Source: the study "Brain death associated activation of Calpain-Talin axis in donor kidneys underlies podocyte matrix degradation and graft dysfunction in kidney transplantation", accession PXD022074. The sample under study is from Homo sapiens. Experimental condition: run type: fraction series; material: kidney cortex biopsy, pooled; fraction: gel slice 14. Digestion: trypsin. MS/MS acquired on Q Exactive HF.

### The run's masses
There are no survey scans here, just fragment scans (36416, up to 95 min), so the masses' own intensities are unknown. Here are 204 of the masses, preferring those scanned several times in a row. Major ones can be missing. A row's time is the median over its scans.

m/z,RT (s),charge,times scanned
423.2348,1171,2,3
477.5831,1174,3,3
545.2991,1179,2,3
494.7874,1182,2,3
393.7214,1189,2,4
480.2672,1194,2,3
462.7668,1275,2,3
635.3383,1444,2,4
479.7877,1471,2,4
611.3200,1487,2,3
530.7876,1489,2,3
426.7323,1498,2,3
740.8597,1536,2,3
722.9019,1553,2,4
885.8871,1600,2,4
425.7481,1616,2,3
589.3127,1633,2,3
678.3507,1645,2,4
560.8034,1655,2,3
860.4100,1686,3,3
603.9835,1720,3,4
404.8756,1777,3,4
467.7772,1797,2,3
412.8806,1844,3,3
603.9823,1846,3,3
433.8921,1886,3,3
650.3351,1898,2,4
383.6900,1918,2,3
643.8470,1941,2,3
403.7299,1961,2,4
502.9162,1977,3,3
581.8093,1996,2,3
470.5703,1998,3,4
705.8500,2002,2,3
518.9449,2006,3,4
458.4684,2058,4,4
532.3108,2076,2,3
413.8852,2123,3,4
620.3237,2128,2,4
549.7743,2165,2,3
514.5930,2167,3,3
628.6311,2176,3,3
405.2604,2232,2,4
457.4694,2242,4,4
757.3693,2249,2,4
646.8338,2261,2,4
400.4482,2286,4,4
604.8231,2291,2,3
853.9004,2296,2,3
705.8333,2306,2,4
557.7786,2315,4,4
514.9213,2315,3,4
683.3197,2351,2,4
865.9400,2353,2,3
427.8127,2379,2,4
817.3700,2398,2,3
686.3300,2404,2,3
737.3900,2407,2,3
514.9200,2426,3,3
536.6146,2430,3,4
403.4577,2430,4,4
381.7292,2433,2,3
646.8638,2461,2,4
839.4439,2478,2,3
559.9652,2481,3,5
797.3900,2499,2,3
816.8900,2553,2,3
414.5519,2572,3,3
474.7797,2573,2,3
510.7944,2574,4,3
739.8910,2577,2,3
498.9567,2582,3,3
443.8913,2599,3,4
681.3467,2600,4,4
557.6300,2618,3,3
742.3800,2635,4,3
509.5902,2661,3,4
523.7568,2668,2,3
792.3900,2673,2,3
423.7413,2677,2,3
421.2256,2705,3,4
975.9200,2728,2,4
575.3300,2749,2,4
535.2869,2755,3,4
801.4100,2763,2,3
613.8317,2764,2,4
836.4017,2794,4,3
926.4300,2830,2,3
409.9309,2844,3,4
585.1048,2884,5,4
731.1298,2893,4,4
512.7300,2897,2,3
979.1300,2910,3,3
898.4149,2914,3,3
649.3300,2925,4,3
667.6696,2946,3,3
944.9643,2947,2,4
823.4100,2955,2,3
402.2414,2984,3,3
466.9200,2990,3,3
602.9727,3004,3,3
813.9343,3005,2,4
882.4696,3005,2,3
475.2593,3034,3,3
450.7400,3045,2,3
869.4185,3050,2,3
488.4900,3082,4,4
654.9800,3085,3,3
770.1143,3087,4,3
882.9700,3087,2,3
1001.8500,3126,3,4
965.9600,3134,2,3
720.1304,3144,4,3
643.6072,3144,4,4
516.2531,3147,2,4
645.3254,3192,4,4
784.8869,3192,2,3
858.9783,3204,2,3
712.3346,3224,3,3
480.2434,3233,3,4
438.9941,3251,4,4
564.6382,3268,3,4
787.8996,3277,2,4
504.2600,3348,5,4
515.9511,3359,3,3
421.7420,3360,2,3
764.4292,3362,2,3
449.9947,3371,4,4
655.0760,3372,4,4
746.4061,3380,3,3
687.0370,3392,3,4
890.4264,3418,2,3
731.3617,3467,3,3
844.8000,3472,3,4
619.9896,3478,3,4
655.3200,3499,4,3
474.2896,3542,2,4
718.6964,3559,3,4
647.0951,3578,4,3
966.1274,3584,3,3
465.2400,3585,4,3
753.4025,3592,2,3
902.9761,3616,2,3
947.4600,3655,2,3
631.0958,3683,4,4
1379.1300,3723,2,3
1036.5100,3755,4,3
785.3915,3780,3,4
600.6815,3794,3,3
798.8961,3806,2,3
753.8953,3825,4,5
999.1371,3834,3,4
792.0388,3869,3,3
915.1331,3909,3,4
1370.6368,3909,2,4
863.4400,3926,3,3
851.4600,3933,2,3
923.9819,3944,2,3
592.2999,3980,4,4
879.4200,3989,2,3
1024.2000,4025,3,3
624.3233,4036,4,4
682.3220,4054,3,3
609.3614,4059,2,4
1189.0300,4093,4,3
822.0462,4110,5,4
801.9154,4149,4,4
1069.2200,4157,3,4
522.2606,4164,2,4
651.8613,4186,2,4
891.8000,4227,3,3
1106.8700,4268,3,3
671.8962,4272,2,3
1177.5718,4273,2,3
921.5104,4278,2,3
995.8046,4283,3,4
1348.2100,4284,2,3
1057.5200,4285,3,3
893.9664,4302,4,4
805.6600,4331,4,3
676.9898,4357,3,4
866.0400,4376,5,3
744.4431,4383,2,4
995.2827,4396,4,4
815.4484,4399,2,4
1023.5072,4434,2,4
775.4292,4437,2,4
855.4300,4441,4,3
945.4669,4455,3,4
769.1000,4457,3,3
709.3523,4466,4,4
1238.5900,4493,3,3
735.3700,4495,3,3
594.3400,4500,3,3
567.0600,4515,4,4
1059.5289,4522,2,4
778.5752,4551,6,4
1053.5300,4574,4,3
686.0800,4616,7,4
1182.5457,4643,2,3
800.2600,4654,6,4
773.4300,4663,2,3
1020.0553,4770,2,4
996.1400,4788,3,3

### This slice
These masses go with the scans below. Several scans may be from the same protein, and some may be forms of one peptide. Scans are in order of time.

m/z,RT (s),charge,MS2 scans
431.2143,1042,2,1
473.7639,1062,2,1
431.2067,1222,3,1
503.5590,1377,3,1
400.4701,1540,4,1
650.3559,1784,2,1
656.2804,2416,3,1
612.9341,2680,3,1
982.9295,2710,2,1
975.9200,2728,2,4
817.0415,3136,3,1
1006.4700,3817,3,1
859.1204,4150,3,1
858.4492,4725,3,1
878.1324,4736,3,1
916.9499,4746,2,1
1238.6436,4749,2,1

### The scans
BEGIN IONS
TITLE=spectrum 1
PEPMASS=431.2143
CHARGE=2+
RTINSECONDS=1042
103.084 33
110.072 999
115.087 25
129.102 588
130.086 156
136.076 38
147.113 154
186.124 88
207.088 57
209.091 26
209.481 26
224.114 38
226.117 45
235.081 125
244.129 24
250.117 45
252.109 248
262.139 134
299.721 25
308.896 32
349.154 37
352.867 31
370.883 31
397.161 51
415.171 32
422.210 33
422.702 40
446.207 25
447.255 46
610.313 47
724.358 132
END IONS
Marked peaks:
y1 +K 147.113
y2 +D 262.139
y4 +GK 447.255
y5 +Y 610.313
y6 +N 724.358
b2 +HN 252.109
b3 +Y 415.171
y1-H2O 129.102
y1-NH3 130.086
y2-H2O 244.129
b2-NH3 235.081
b3-H2O 397.161
b6-H2O++ 349.154
a2 224.114
precursor-H2O++ 422.210
precursor-NH3++ 422.702
internal GK 186.124
H immonium 110.072
Y immonium 136.076
Proposed peptides:
  HNYGKDK	near certain, 99%

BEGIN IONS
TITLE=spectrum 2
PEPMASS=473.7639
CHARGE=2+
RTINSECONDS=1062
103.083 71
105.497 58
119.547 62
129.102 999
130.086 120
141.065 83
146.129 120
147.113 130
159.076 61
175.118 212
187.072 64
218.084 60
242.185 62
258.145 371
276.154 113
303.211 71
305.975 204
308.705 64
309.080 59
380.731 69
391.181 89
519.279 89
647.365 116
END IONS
Marked peaks:
y1 +K 147.113
y2 +E 276.154
y3 +D 391.181
y4 +K 519.279
y5 +K 647.365
y6++ +L 380.731
b2 +AD 187.072
y1-H2O 129.102
y1-NH3 130.086
y2-H2O 258.145
a2 159.076
Proposed peptides:
  ADLKKDEK	very likely, 90%

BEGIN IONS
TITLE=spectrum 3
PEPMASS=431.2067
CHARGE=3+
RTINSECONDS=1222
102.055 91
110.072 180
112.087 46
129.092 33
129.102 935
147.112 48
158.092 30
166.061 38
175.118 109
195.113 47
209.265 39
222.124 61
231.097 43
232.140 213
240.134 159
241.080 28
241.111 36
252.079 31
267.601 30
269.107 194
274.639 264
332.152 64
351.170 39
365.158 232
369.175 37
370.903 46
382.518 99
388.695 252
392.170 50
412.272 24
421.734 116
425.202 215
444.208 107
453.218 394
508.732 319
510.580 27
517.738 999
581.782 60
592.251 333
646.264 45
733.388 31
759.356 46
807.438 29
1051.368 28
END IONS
Marked peaks:
y1 +R 175.118
y3 +GC[Carbamidomethyl] 392.170
y4++ +R 274.639
y5++ +D 332.152
y6++ +L 388.695
y7++ +E 453.218
y8++ +E 517.738
y9++ +K 581.782
y1-NH3 158.092
y5-NH3 646.264
y6-NH3 759.356
y7-H2O++ 444.208
y8-H2O++ 508.732
b2-H2O 240.134
b3-H2O 369.175
a1 102.055
precursor-H2O+++ 425.202
R-NH3 immonium 112.087
Proposed peptides:
  EKEELDRGC[Carbamidomethyl]R	near certain, 99%

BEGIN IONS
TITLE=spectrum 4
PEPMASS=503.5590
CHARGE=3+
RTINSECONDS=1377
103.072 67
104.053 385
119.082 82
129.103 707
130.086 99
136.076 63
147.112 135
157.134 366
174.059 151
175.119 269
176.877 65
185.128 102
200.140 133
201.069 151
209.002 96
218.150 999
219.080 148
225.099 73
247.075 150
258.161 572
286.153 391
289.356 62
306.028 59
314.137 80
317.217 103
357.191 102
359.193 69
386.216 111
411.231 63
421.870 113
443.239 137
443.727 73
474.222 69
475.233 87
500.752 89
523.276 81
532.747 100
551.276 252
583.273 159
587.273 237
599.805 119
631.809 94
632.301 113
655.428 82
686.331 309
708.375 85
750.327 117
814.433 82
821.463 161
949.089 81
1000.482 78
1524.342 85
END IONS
Marked peaks:
y1 +R 175.119
y4 +HM[Oxidation]Q 587.273
y5 +Y 750.327
y7++ +AK 475.233
y8++ +D 532.747
y9++ +T 583.273
y10++ +P 631.809
b2 +MD 247.075
y2-NH3 286.153
y3-CH4SO 386.216
y4-CH4SO 523.276
y6-CH4SO 814.433
y7-CH4SO++ 443.239
y8-CH4SO++ 500.752
y9-CH4SO++ 551.276
y10-CH4SO++ 599.805
a2 219.080
internal DPT 314.137
M immonium 104.053
Y immonium 136.076
Proposed peptides:
  MDPTDAKYHM[Oxidation]QR	near certain, 99%

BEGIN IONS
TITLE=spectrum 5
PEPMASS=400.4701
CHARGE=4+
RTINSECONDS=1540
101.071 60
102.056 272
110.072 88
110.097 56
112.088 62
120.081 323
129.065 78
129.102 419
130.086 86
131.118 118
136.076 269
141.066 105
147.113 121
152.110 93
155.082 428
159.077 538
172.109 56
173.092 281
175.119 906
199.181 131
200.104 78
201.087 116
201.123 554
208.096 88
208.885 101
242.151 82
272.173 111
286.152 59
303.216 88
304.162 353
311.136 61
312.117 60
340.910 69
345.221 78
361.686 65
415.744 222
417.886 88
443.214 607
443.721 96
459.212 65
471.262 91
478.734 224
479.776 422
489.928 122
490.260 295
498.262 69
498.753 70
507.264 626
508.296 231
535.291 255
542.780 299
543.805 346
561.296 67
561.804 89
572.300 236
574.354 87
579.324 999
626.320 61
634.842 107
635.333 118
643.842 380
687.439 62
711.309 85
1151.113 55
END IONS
Marked peaks:
y1 +R 175.119
y2 +E 304.162
y4 +KE 561.296
y6++ +LR 415.744
y7++ +Q 479.776
y8++ +Q 543.805
y9++ +A 579.324
y10++ +E 643.842
b2 +LQ 242.151
y2-H2O 286.152
y7-NH3++ 471.262
y8-NH3++ 535.291
y10-H2O++ 634.842
y10-NH3++ 635.333
Q immonium 101.071
E immonium 102.056
R-NH3 immonium 112.088
Proposed peptides:
  LQAEAQQLRKEER	near certain, 99%

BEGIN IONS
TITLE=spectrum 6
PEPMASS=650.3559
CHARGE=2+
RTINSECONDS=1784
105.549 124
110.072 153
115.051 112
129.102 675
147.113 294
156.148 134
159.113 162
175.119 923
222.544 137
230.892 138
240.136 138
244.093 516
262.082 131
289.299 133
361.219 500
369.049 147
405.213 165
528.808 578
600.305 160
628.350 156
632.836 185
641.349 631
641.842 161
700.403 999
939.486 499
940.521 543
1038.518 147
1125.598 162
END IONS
Marked peaks:
y1 +R 175.119
y3 +VS 361.219
y6 +PLE 700.403
y9++ +VTR 528.808
b2 +GG 115.051
b3 +E 244.093
b6 +VTR 600.305
b9 +PLE 939.486
b11 +VS 1125.598
y8-NH3 940.521
precursor-H2O++ 641.349
precursor-NH3++ 641.842
Proposed peptides:
  GGEVTRPLEVSR	very likely, 90%

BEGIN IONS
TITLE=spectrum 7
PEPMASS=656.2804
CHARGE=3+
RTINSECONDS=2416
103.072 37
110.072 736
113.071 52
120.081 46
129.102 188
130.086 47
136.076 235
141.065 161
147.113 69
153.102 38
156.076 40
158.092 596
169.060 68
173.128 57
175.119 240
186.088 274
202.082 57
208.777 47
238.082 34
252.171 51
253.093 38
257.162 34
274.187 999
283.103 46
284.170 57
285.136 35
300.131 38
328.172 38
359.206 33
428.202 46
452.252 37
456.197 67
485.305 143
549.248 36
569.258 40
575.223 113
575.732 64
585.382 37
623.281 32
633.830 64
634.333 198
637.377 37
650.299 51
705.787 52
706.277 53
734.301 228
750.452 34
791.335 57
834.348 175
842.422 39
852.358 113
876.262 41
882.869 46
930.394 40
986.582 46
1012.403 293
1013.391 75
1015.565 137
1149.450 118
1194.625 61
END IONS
Marked peaks:
y1 +R 175.119
y2 +V 274.187
y4 +C[Carbamidomethyl]D 549.248
y5 +T 650.299
y6 +W[Oxidation] 852.358
y7 +C[Carbamidomethyl] 1012.403
y8 +H 1149.450
y8++ 575.223
y11++ +GGF 705.787
y12++ +G 734.301
y14++ +SL 834.348
b2 +NA 186.088
b3 +N 300.131
y2-NH3 257.162
y15-NH3++ 882.869
b2-NH3 169.060
b3-NH3 283.103
a2 158.092
internal NS 202.082
internal FH 285.136
H immonium 110.072
F immonium 120.081
Proposed peptides:
  NANSLGGGFHC[Carbamidomethyl]W[Oxidation]TC[Carbamidomethyl]DVR	very likely, 90%

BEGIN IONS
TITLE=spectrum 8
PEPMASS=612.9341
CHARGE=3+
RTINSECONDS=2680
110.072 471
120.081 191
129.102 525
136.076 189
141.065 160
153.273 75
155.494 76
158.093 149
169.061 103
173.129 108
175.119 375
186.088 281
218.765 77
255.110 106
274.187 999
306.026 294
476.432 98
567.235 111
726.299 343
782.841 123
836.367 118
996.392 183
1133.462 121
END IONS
Marked peaks:
y1 +R 175.119
y2 +V 274.187
y6 836.367
y8 +HC[Carbamidomethyl] 1133.462
y8++ 567.235
y12++ 726.299
y13++ +L 782.841
b2 +AN 186.088
b2-NH3 169.061
b3-H2O 255.110
a2 158.093
H immonium 110.072
F immonium 120.081
Proposed peptides:
  ANSLGGGFHC[Carbamidomethyl]WTC[Carbamidomethyl]DVR	near certain, 99%

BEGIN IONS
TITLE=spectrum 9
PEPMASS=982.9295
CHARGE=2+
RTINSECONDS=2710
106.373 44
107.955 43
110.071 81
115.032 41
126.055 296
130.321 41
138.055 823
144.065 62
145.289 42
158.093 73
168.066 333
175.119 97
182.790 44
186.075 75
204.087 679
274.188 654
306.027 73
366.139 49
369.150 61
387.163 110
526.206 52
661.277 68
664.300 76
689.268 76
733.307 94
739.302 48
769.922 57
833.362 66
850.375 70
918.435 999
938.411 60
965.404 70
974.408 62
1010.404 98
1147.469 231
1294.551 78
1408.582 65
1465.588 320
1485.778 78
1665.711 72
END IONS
Marked peaks: no ion series assigned
Proposed peptides: unknown

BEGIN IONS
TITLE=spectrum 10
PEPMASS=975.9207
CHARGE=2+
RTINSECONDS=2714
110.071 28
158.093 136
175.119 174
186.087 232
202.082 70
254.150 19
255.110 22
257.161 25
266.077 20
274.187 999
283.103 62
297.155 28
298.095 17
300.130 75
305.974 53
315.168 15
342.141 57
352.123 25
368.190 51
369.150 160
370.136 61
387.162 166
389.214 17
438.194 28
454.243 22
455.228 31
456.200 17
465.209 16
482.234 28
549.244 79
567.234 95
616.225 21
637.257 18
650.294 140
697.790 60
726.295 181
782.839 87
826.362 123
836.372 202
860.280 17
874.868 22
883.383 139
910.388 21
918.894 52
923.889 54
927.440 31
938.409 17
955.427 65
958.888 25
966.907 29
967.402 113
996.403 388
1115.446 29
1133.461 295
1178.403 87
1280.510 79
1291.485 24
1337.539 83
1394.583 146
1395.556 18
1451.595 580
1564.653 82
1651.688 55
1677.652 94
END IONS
Against scan 7, the neutral mass is about 15.99 Da lighter. Shared peaks include that scan's b2, b3, y1, y2, y4 and y5. Shifted by that mass, divided by the ion's charge: scan 7's y6 to 836.372, y7 to 996.403, y8 to 1133.461, y8++ to 567.234, y11++ to 697.790.
Marked peaks:
y1 +R 175.119
y2 +V 274.187
y3 +D 389.214
y4 +C[Carbamidomethyl] 549.244
y5 +T 650.294
y6 +W 836.372
y7 +C[Carbamidomethyl] 996.403
y8 +H 1133.461
y8++ 567.234
y10 +GF 1337.539
y11 +G 1394.583
y11++ 697.790
y12 +G 1451.595
y12++ 726.295
y13++ +L 782.839
y14++ +S 826.362
y15++ +N 883.383
y16++ +A 918.894
b2 +NA 186.087
b3 +N 300.130
b4 +S 387.162
b10 955.427
b15 1677.652
y2-NH3 257.161
y8-H2O 1115.446
y15-NH3++ 874.868
y16-NH3++ 910.388
b3-NH3 283.103
b4-H2O 369.150
b4-NH3 370.136
b5-H2O 482.234
b10-NH3 938.409
a2 158.093
a10 927.440
precursor-H2O++ 966.907
precursor-NH3++ 967.402
internal NS 202.082
internal NSL-H2O 297.155
internal HC[Carbamidomethyl] 298.095
internal NSL 315.168
H immonium 110.071
Proposed peptides:
  NANSLGGGFHC[Carbamidomethyl]WTC[Carbamidomethyl]DVR	near certain, 99%

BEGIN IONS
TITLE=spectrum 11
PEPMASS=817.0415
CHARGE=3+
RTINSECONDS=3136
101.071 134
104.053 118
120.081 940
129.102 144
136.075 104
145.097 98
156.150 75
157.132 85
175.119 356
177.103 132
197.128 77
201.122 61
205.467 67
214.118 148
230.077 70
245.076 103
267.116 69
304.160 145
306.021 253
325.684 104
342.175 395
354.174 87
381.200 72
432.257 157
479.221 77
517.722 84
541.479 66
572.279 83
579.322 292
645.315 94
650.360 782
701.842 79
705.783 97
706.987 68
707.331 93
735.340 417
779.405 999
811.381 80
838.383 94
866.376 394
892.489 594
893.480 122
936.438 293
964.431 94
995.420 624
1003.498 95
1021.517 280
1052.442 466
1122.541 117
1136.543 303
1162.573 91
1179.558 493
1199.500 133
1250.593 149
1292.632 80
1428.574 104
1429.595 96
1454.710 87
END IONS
Marked peaks:
y1 +R 175.119
y2 +E 304.160
y3 +K 432.257
y4 +F 579.322
y5 +A 650.360
y5++ 325.684
y6 +E 779.405
y7 +L 892.489
y8 +E 1021.517
y9 +D 1136.543
y10 +N 1250.593
y12 +GF 1454.710
b5 572.279
b6 +Y 735.340
b7 +M 866.376
b8 +E 995.420
b9 +G 1052.442
b10 +F 1199.500
b12 +ND 1428.574
y6-H2O++ 381.200
b9-H2O++ 517.722
b12-H2O++ 705.783
a2 145.097
a7 838.383
internal ND 230.077
internal DE 245.076
Q immonium 101.071
M immonium 104.053
F immonium 120.081
Y immonium 136.075
Proposed peptides:
  TADRQYMEGFNDELEAFKER	near certain, 99%

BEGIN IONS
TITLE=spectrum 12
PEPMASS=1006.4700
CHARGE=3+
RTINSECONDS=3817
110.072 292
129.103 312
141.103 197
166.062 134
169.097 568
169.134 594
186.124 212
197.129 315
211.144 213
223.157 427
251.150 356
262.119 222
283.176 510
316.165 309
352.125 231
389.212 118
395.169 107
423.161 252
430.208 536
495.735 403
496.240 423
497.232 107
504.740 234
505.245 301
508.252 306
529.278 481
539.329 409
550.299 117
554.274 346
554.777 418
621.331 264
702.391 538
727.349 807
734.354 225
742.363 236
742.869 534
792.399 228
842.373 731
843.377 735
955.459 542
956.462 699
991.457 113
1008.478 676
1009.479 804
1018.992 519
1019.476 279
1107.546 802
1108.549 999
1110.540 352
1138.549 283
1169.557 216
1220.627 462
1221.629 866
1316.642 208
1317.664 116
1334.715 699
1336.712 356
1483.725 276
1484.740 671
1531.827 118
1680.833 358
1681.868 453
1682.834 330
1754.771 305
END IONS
Marked peaks:
y9 1138.549
y16++ 955.459
y20++ 1110.540
b11 1108.549
b20++ 1019.476
Proposed peptides:
  ESASFYLVPGGGTERPC[Carbamidomethyl]ASAWQLC[Carbamidomethyl]FAR	long shot, 25%
  FMGEM[Oxidation]QYGLFHGEGVRQC[Carbamidomethyl]GLGARPFR picked at isotope +1	long shot, 5%
More than one peptide fits the precursor and some of the fragments.

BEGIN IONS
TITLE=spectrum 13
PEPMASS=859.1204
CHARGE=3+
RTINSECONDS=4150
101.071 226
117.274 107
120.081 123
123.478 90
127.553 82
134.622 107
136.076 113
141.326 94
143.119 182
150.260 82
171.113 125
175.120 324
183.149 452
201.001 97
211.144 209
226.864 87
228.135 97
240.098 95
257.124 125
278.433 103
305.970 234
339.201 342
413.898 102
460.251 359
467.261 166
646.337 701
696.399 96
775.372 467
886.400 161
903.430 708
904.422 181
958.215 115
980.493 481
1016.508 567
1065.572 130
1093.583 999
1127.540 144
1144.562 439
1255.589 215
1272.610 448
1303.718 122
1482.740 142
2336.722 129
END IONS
Marked peaks:
y1 +R 175.120
y4 +GVE 460.251
y5 +W 646.337
y6 +E 775.372
y7 +Q 903.430
y8 +L 1016.508
y9 +Q 1144.562
y10 +Q 1272.610
b2 +GI 171.113
b9 980.493
b10 +L 1093.583
b12 +PI 1303.718
y7-NH3 886.400
y9-NH3 1127.540
y10-NH3 1255.589
a2 143.119
internal LP-CO 183.149
internal LP 211.144
internal VQ 228.135
internal QQ 257.124
internal PIQ 339.201
internal PIQQ 467.261
Q immonium 101.071
Proposed peptides:
  GIVQNLHSMLPIQQLQEWGVER	near certain, 99%

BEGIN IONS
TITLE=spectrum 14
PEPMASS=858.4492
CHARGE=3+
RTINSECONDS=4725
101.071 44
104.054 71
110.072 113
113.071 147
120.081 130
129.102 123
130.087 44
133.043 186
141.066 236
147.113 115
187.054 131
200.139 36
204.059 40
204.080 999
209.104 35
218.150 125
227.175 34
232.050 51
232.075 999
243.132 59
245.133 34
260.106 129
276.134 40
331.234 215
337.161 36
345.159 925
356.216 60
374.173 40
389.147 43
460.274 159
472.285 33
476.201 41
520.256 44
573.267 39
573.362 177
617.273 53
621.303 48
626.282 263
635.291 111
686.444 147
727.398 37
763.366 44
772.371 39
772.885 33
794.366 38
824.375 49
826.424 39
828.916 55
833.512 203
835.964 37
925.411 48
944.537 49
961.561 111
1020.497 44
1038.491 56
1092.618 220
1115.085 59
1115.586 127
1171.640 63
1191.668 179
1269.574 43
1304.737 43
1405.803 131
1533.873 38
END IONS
Marked peaks:
y1 +K 147.113
y2 +A 218.150
y3 +L 331.234
y4 +E 460.274
y5 +L 573.362
y6 +I 686.444
y7 +F 833.512
y8 +Q 961.561
y9 +M 1092.618
y10 +V 1191.668
y12 +TI 1405.803
y13 +Q 1533.873
y14++ +H 835.964
y19++ 1115.085
y20++ +L 1171.640
b2 +C[Carbamidomethyl]A 232.075
b3 +L 345.159
b4 +M 476.201
b11 1269.574
b11++ 635.291
y1-H2O 129.102
y1-NH3 130.087
y2-H2O 200.139
y8-NH3 944.537
y8-H2O++ 472.285
b11-H2O++ 626.282
a1 133.043
a2 204.080
internal AH 209.104
internal IL 227.175
internal LE 243.132
internal LM 245.133
internal MQ 260.106
internal QF 276.134
internal AHQ 337.161
internal ILE 356.216
internal LME 374.173
internal MEQ 389.147
internal MQFI 520.256
Q immonium 101.071
M immonium 104.054
H immonium 110.072
F immonium 120.081
y19++ iso1 1115.586
Proposed peptides:
  C[Carbamidomethyl]ALMEQVAHQTIVMQFILELAK	near certain, 99%

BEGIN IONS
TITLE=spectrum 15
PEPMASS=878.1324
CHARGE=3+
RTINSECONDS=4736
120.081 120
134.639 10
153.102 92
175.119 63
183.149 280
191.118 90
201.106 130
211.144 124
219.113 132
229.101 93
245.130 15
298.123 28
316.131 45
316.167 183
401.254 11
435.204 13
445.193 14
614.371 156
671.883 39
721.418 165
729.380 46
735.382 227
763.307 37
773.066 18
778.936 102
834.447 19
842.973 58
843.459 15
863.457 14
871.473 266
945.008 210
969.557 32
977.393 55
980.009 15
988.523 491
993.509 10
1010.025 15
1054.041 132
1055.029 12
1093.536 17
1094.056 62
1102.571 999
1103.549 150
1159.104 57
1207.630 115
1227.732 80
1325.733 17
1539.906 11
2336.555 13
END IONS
Marked peaks:
y1 +R 175.119
y12 1227.732
y12++ 614.371
y13++ +D 671.883
y14++ +V 721.418
y15++ +D 778.936
y17++ +GQ 871.473
y18++ +F 945.008
y19++ +S 988.523
y20++ +M 1054.041
y21++ +P 1102.571
y22++ +L 1159.104
y23++ +P 1207.630
b2 +AF 219.113
b3 +P 316.167
y9-NH3 969.557
y13-NH3 1325.733
y16-NH3++ 834.447
y19-NH3++ 980.009
y21-NH3++ 1094.056
a2 191.118
internal PL-CO 183.149
internal PM-CO 201.106
internal PL 211.144
internal PM 229.101
internal FP 245.130
internal PMS-H2O 298.123
internal PMS 316.131
F immonium 120.081
Proposed peptides:
  AFPLPMSFGQDVDAAVGAALVMLRR	near certain, 99%

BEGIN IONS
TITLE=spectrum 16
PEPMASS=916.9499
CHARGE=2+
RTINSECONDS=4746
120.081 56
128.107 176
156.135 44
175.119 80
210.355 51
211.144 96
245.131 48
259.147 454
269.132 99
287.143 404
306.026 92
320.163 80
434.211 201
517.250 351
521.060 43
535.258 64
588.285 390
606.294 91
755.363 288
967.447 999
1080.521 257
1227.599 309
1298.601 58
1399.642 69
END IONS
Marked peaks:
y1 +R 175.119
y7 755.363
y9 +PD 967.447
y10 +L 1080.521
y11 +F 1227.599
b2 +[Delta:H(2)C(2)]-LM[Oxidation] 287.143
b3 +F 434.211
b4 +T 535.258
b5 +A 606.294
b2-H2O 269.132
b4-H2O 517.250
b5-H2O 588.285
a2 259.147
internal LP 211.144
F immonium 120.081
Proposed peptides:
  [Delta:H(2)C(2)]-LM[Oxidation]FTAFLPDSTGSFTR	very likely, 90%

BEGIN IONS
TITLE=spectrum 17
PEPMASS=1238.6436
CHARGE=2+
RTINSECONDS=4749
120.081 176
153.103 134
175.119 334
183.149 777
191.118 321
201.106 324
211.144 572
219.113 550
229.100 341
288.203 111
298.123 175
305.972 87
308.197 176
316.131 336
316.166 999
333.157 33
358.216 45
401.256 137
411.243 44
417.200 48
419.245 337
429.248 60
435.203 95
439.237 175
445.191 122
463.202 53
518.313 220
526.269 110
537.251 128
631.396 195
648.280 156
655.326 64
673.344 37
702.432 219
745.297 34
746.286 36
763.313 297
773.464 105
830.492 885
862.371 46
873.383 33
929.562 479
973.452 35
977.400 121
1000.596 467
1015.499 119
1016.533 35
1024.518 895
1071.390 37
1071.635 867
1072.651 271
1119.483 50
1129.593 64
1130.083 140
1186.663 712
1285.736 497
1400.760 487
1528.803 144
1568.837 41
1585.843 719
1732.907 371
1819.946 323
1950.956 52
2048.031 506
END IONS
Against scan 15, the neutral mass is about 156.10 Da lighter. The peaks in common include scan 15's b2, b3 and y1. Shifted by that mass, divided by the ion's charge: that scan's y12 to 1071.635 (y11 here), y21++ to 1024.518 (y20++ here), y23++ to 1129.593 (y22++ here).
Marked peaks:
y1 +R 175.119
y2 +L 288.203
y3 +M 419.245
y4 +V 518.313
y5 +L 631.396
y6 +A 702.432
y7 +A 773.464
y8 +G 830.492
y9 +V 929.562
y10 +A 1000.596
y11 +A 1071.635
y12 +D 1186.663
y13 +V 1285.736
y14 +D 1400.760
y15 +Q 1528.803
y16 +G 1585.843
y17 +F 1732.907
y18 +S 1819.946
y20 +PM 2048.031
y20++ 1024.518
y22++ +PL 1129.593
b2 +AF 219.113
b3 +P 316.166
b4 +L 429.248
b4-H2O 411.243
a2 191.118
a4 401.256
internal PL-CO 183.149
internal PM-CO 201.106
internal PL 211.144
internal PM 229.100
internal PMS-H2O 298.123
internal PLP 308.197
internal PMS 316.131
internal FGQ 333.157
internal FPL 358.216
internal PLPM 439.237
internal PMSF 463.202
internal PLPMS 526.269
internal PMSFGQ 648.280
F immonium 120.081
Proposed peptides:
  AFPLPMSFGQDVDAAVGAALVMLR	near certain, 99%

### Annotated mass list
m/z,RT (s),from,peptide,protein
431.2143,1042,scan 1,HNYGKDK,KYNU
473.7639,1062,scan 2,ADLKKDEK,-
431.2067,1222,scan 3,EKEELDRGC[Carbamidomethyl]R,CDC37
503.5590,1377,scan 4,MDPTDAKYHM[Oxidation]QR,CDC37
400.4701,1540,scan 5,LQAEAQQLRKEER,CDC37
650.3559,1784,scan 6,GGEVTRPLEVSR,SNX15
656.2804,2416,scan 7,NANSLGGGFHC[Carbamidomethyl]W[Oxidation]TC[Carbamidomethyl]DVR,GATM
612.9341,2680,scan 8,ANSLGGGFHC[Carbamidomethyl]WTC[Carbamidomethyl]DVR,GATM
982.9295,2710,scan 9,unknown,-
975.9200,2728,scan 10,NANSLGGGFHC[Carbamidomethyl]WTC[Carbamidomethyl]DVR,GATM
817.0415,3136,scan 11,TADRQYMEGFNDELEAFKER,CDC37
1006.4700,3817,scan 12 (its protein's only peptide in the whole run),ESASFYLVPGGGTERPC[Carbamidomethyl]ASAWQLC[Carbamidomethyl]FAR (only a guess),"TMEM102, if the peptide is right (rests on one peptide)"
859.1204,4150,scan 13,GIVQNLHSMLPIQQLQEWGVER,SHPK
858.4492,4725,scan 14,C[Carbamidomethyl]ALMEQVAHQTIVMQFILELAK,CDC37
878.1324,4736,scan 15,AFPLPMSFGQDVDAAVGAALVMLRR,SHPK
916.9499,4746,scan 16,[Delta:H(2)C(2)]-LM[Oxidation]FTAFLPDSTGSFTR,NFKB1
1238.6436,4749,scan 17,AFPLPMSFGQDVDAAVGAALVMLR,SHPK

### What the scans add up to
- Scans 3, 4, 5, 11 and 14: 5 peptides of Hsp90 co-chaperone Cdc37 (CDC37, Q16543). These scans cover residues 46-55, 84-96, 203-224, 243-262 and 324-335 of its 378 residues.
- Scans 7, 8 and 10: 2 peptides of Glycine amidinotransferase, mitochondrial (GATM, P50440). These scans cover residues 397-413 of its 423 residues.
- Scans 13, 15 and 17: 3 peptides of Sedoheptulokinase (SHPK, Q9UHJ6). These scans cover residues 405-426 and 447-471 of its 478 residues.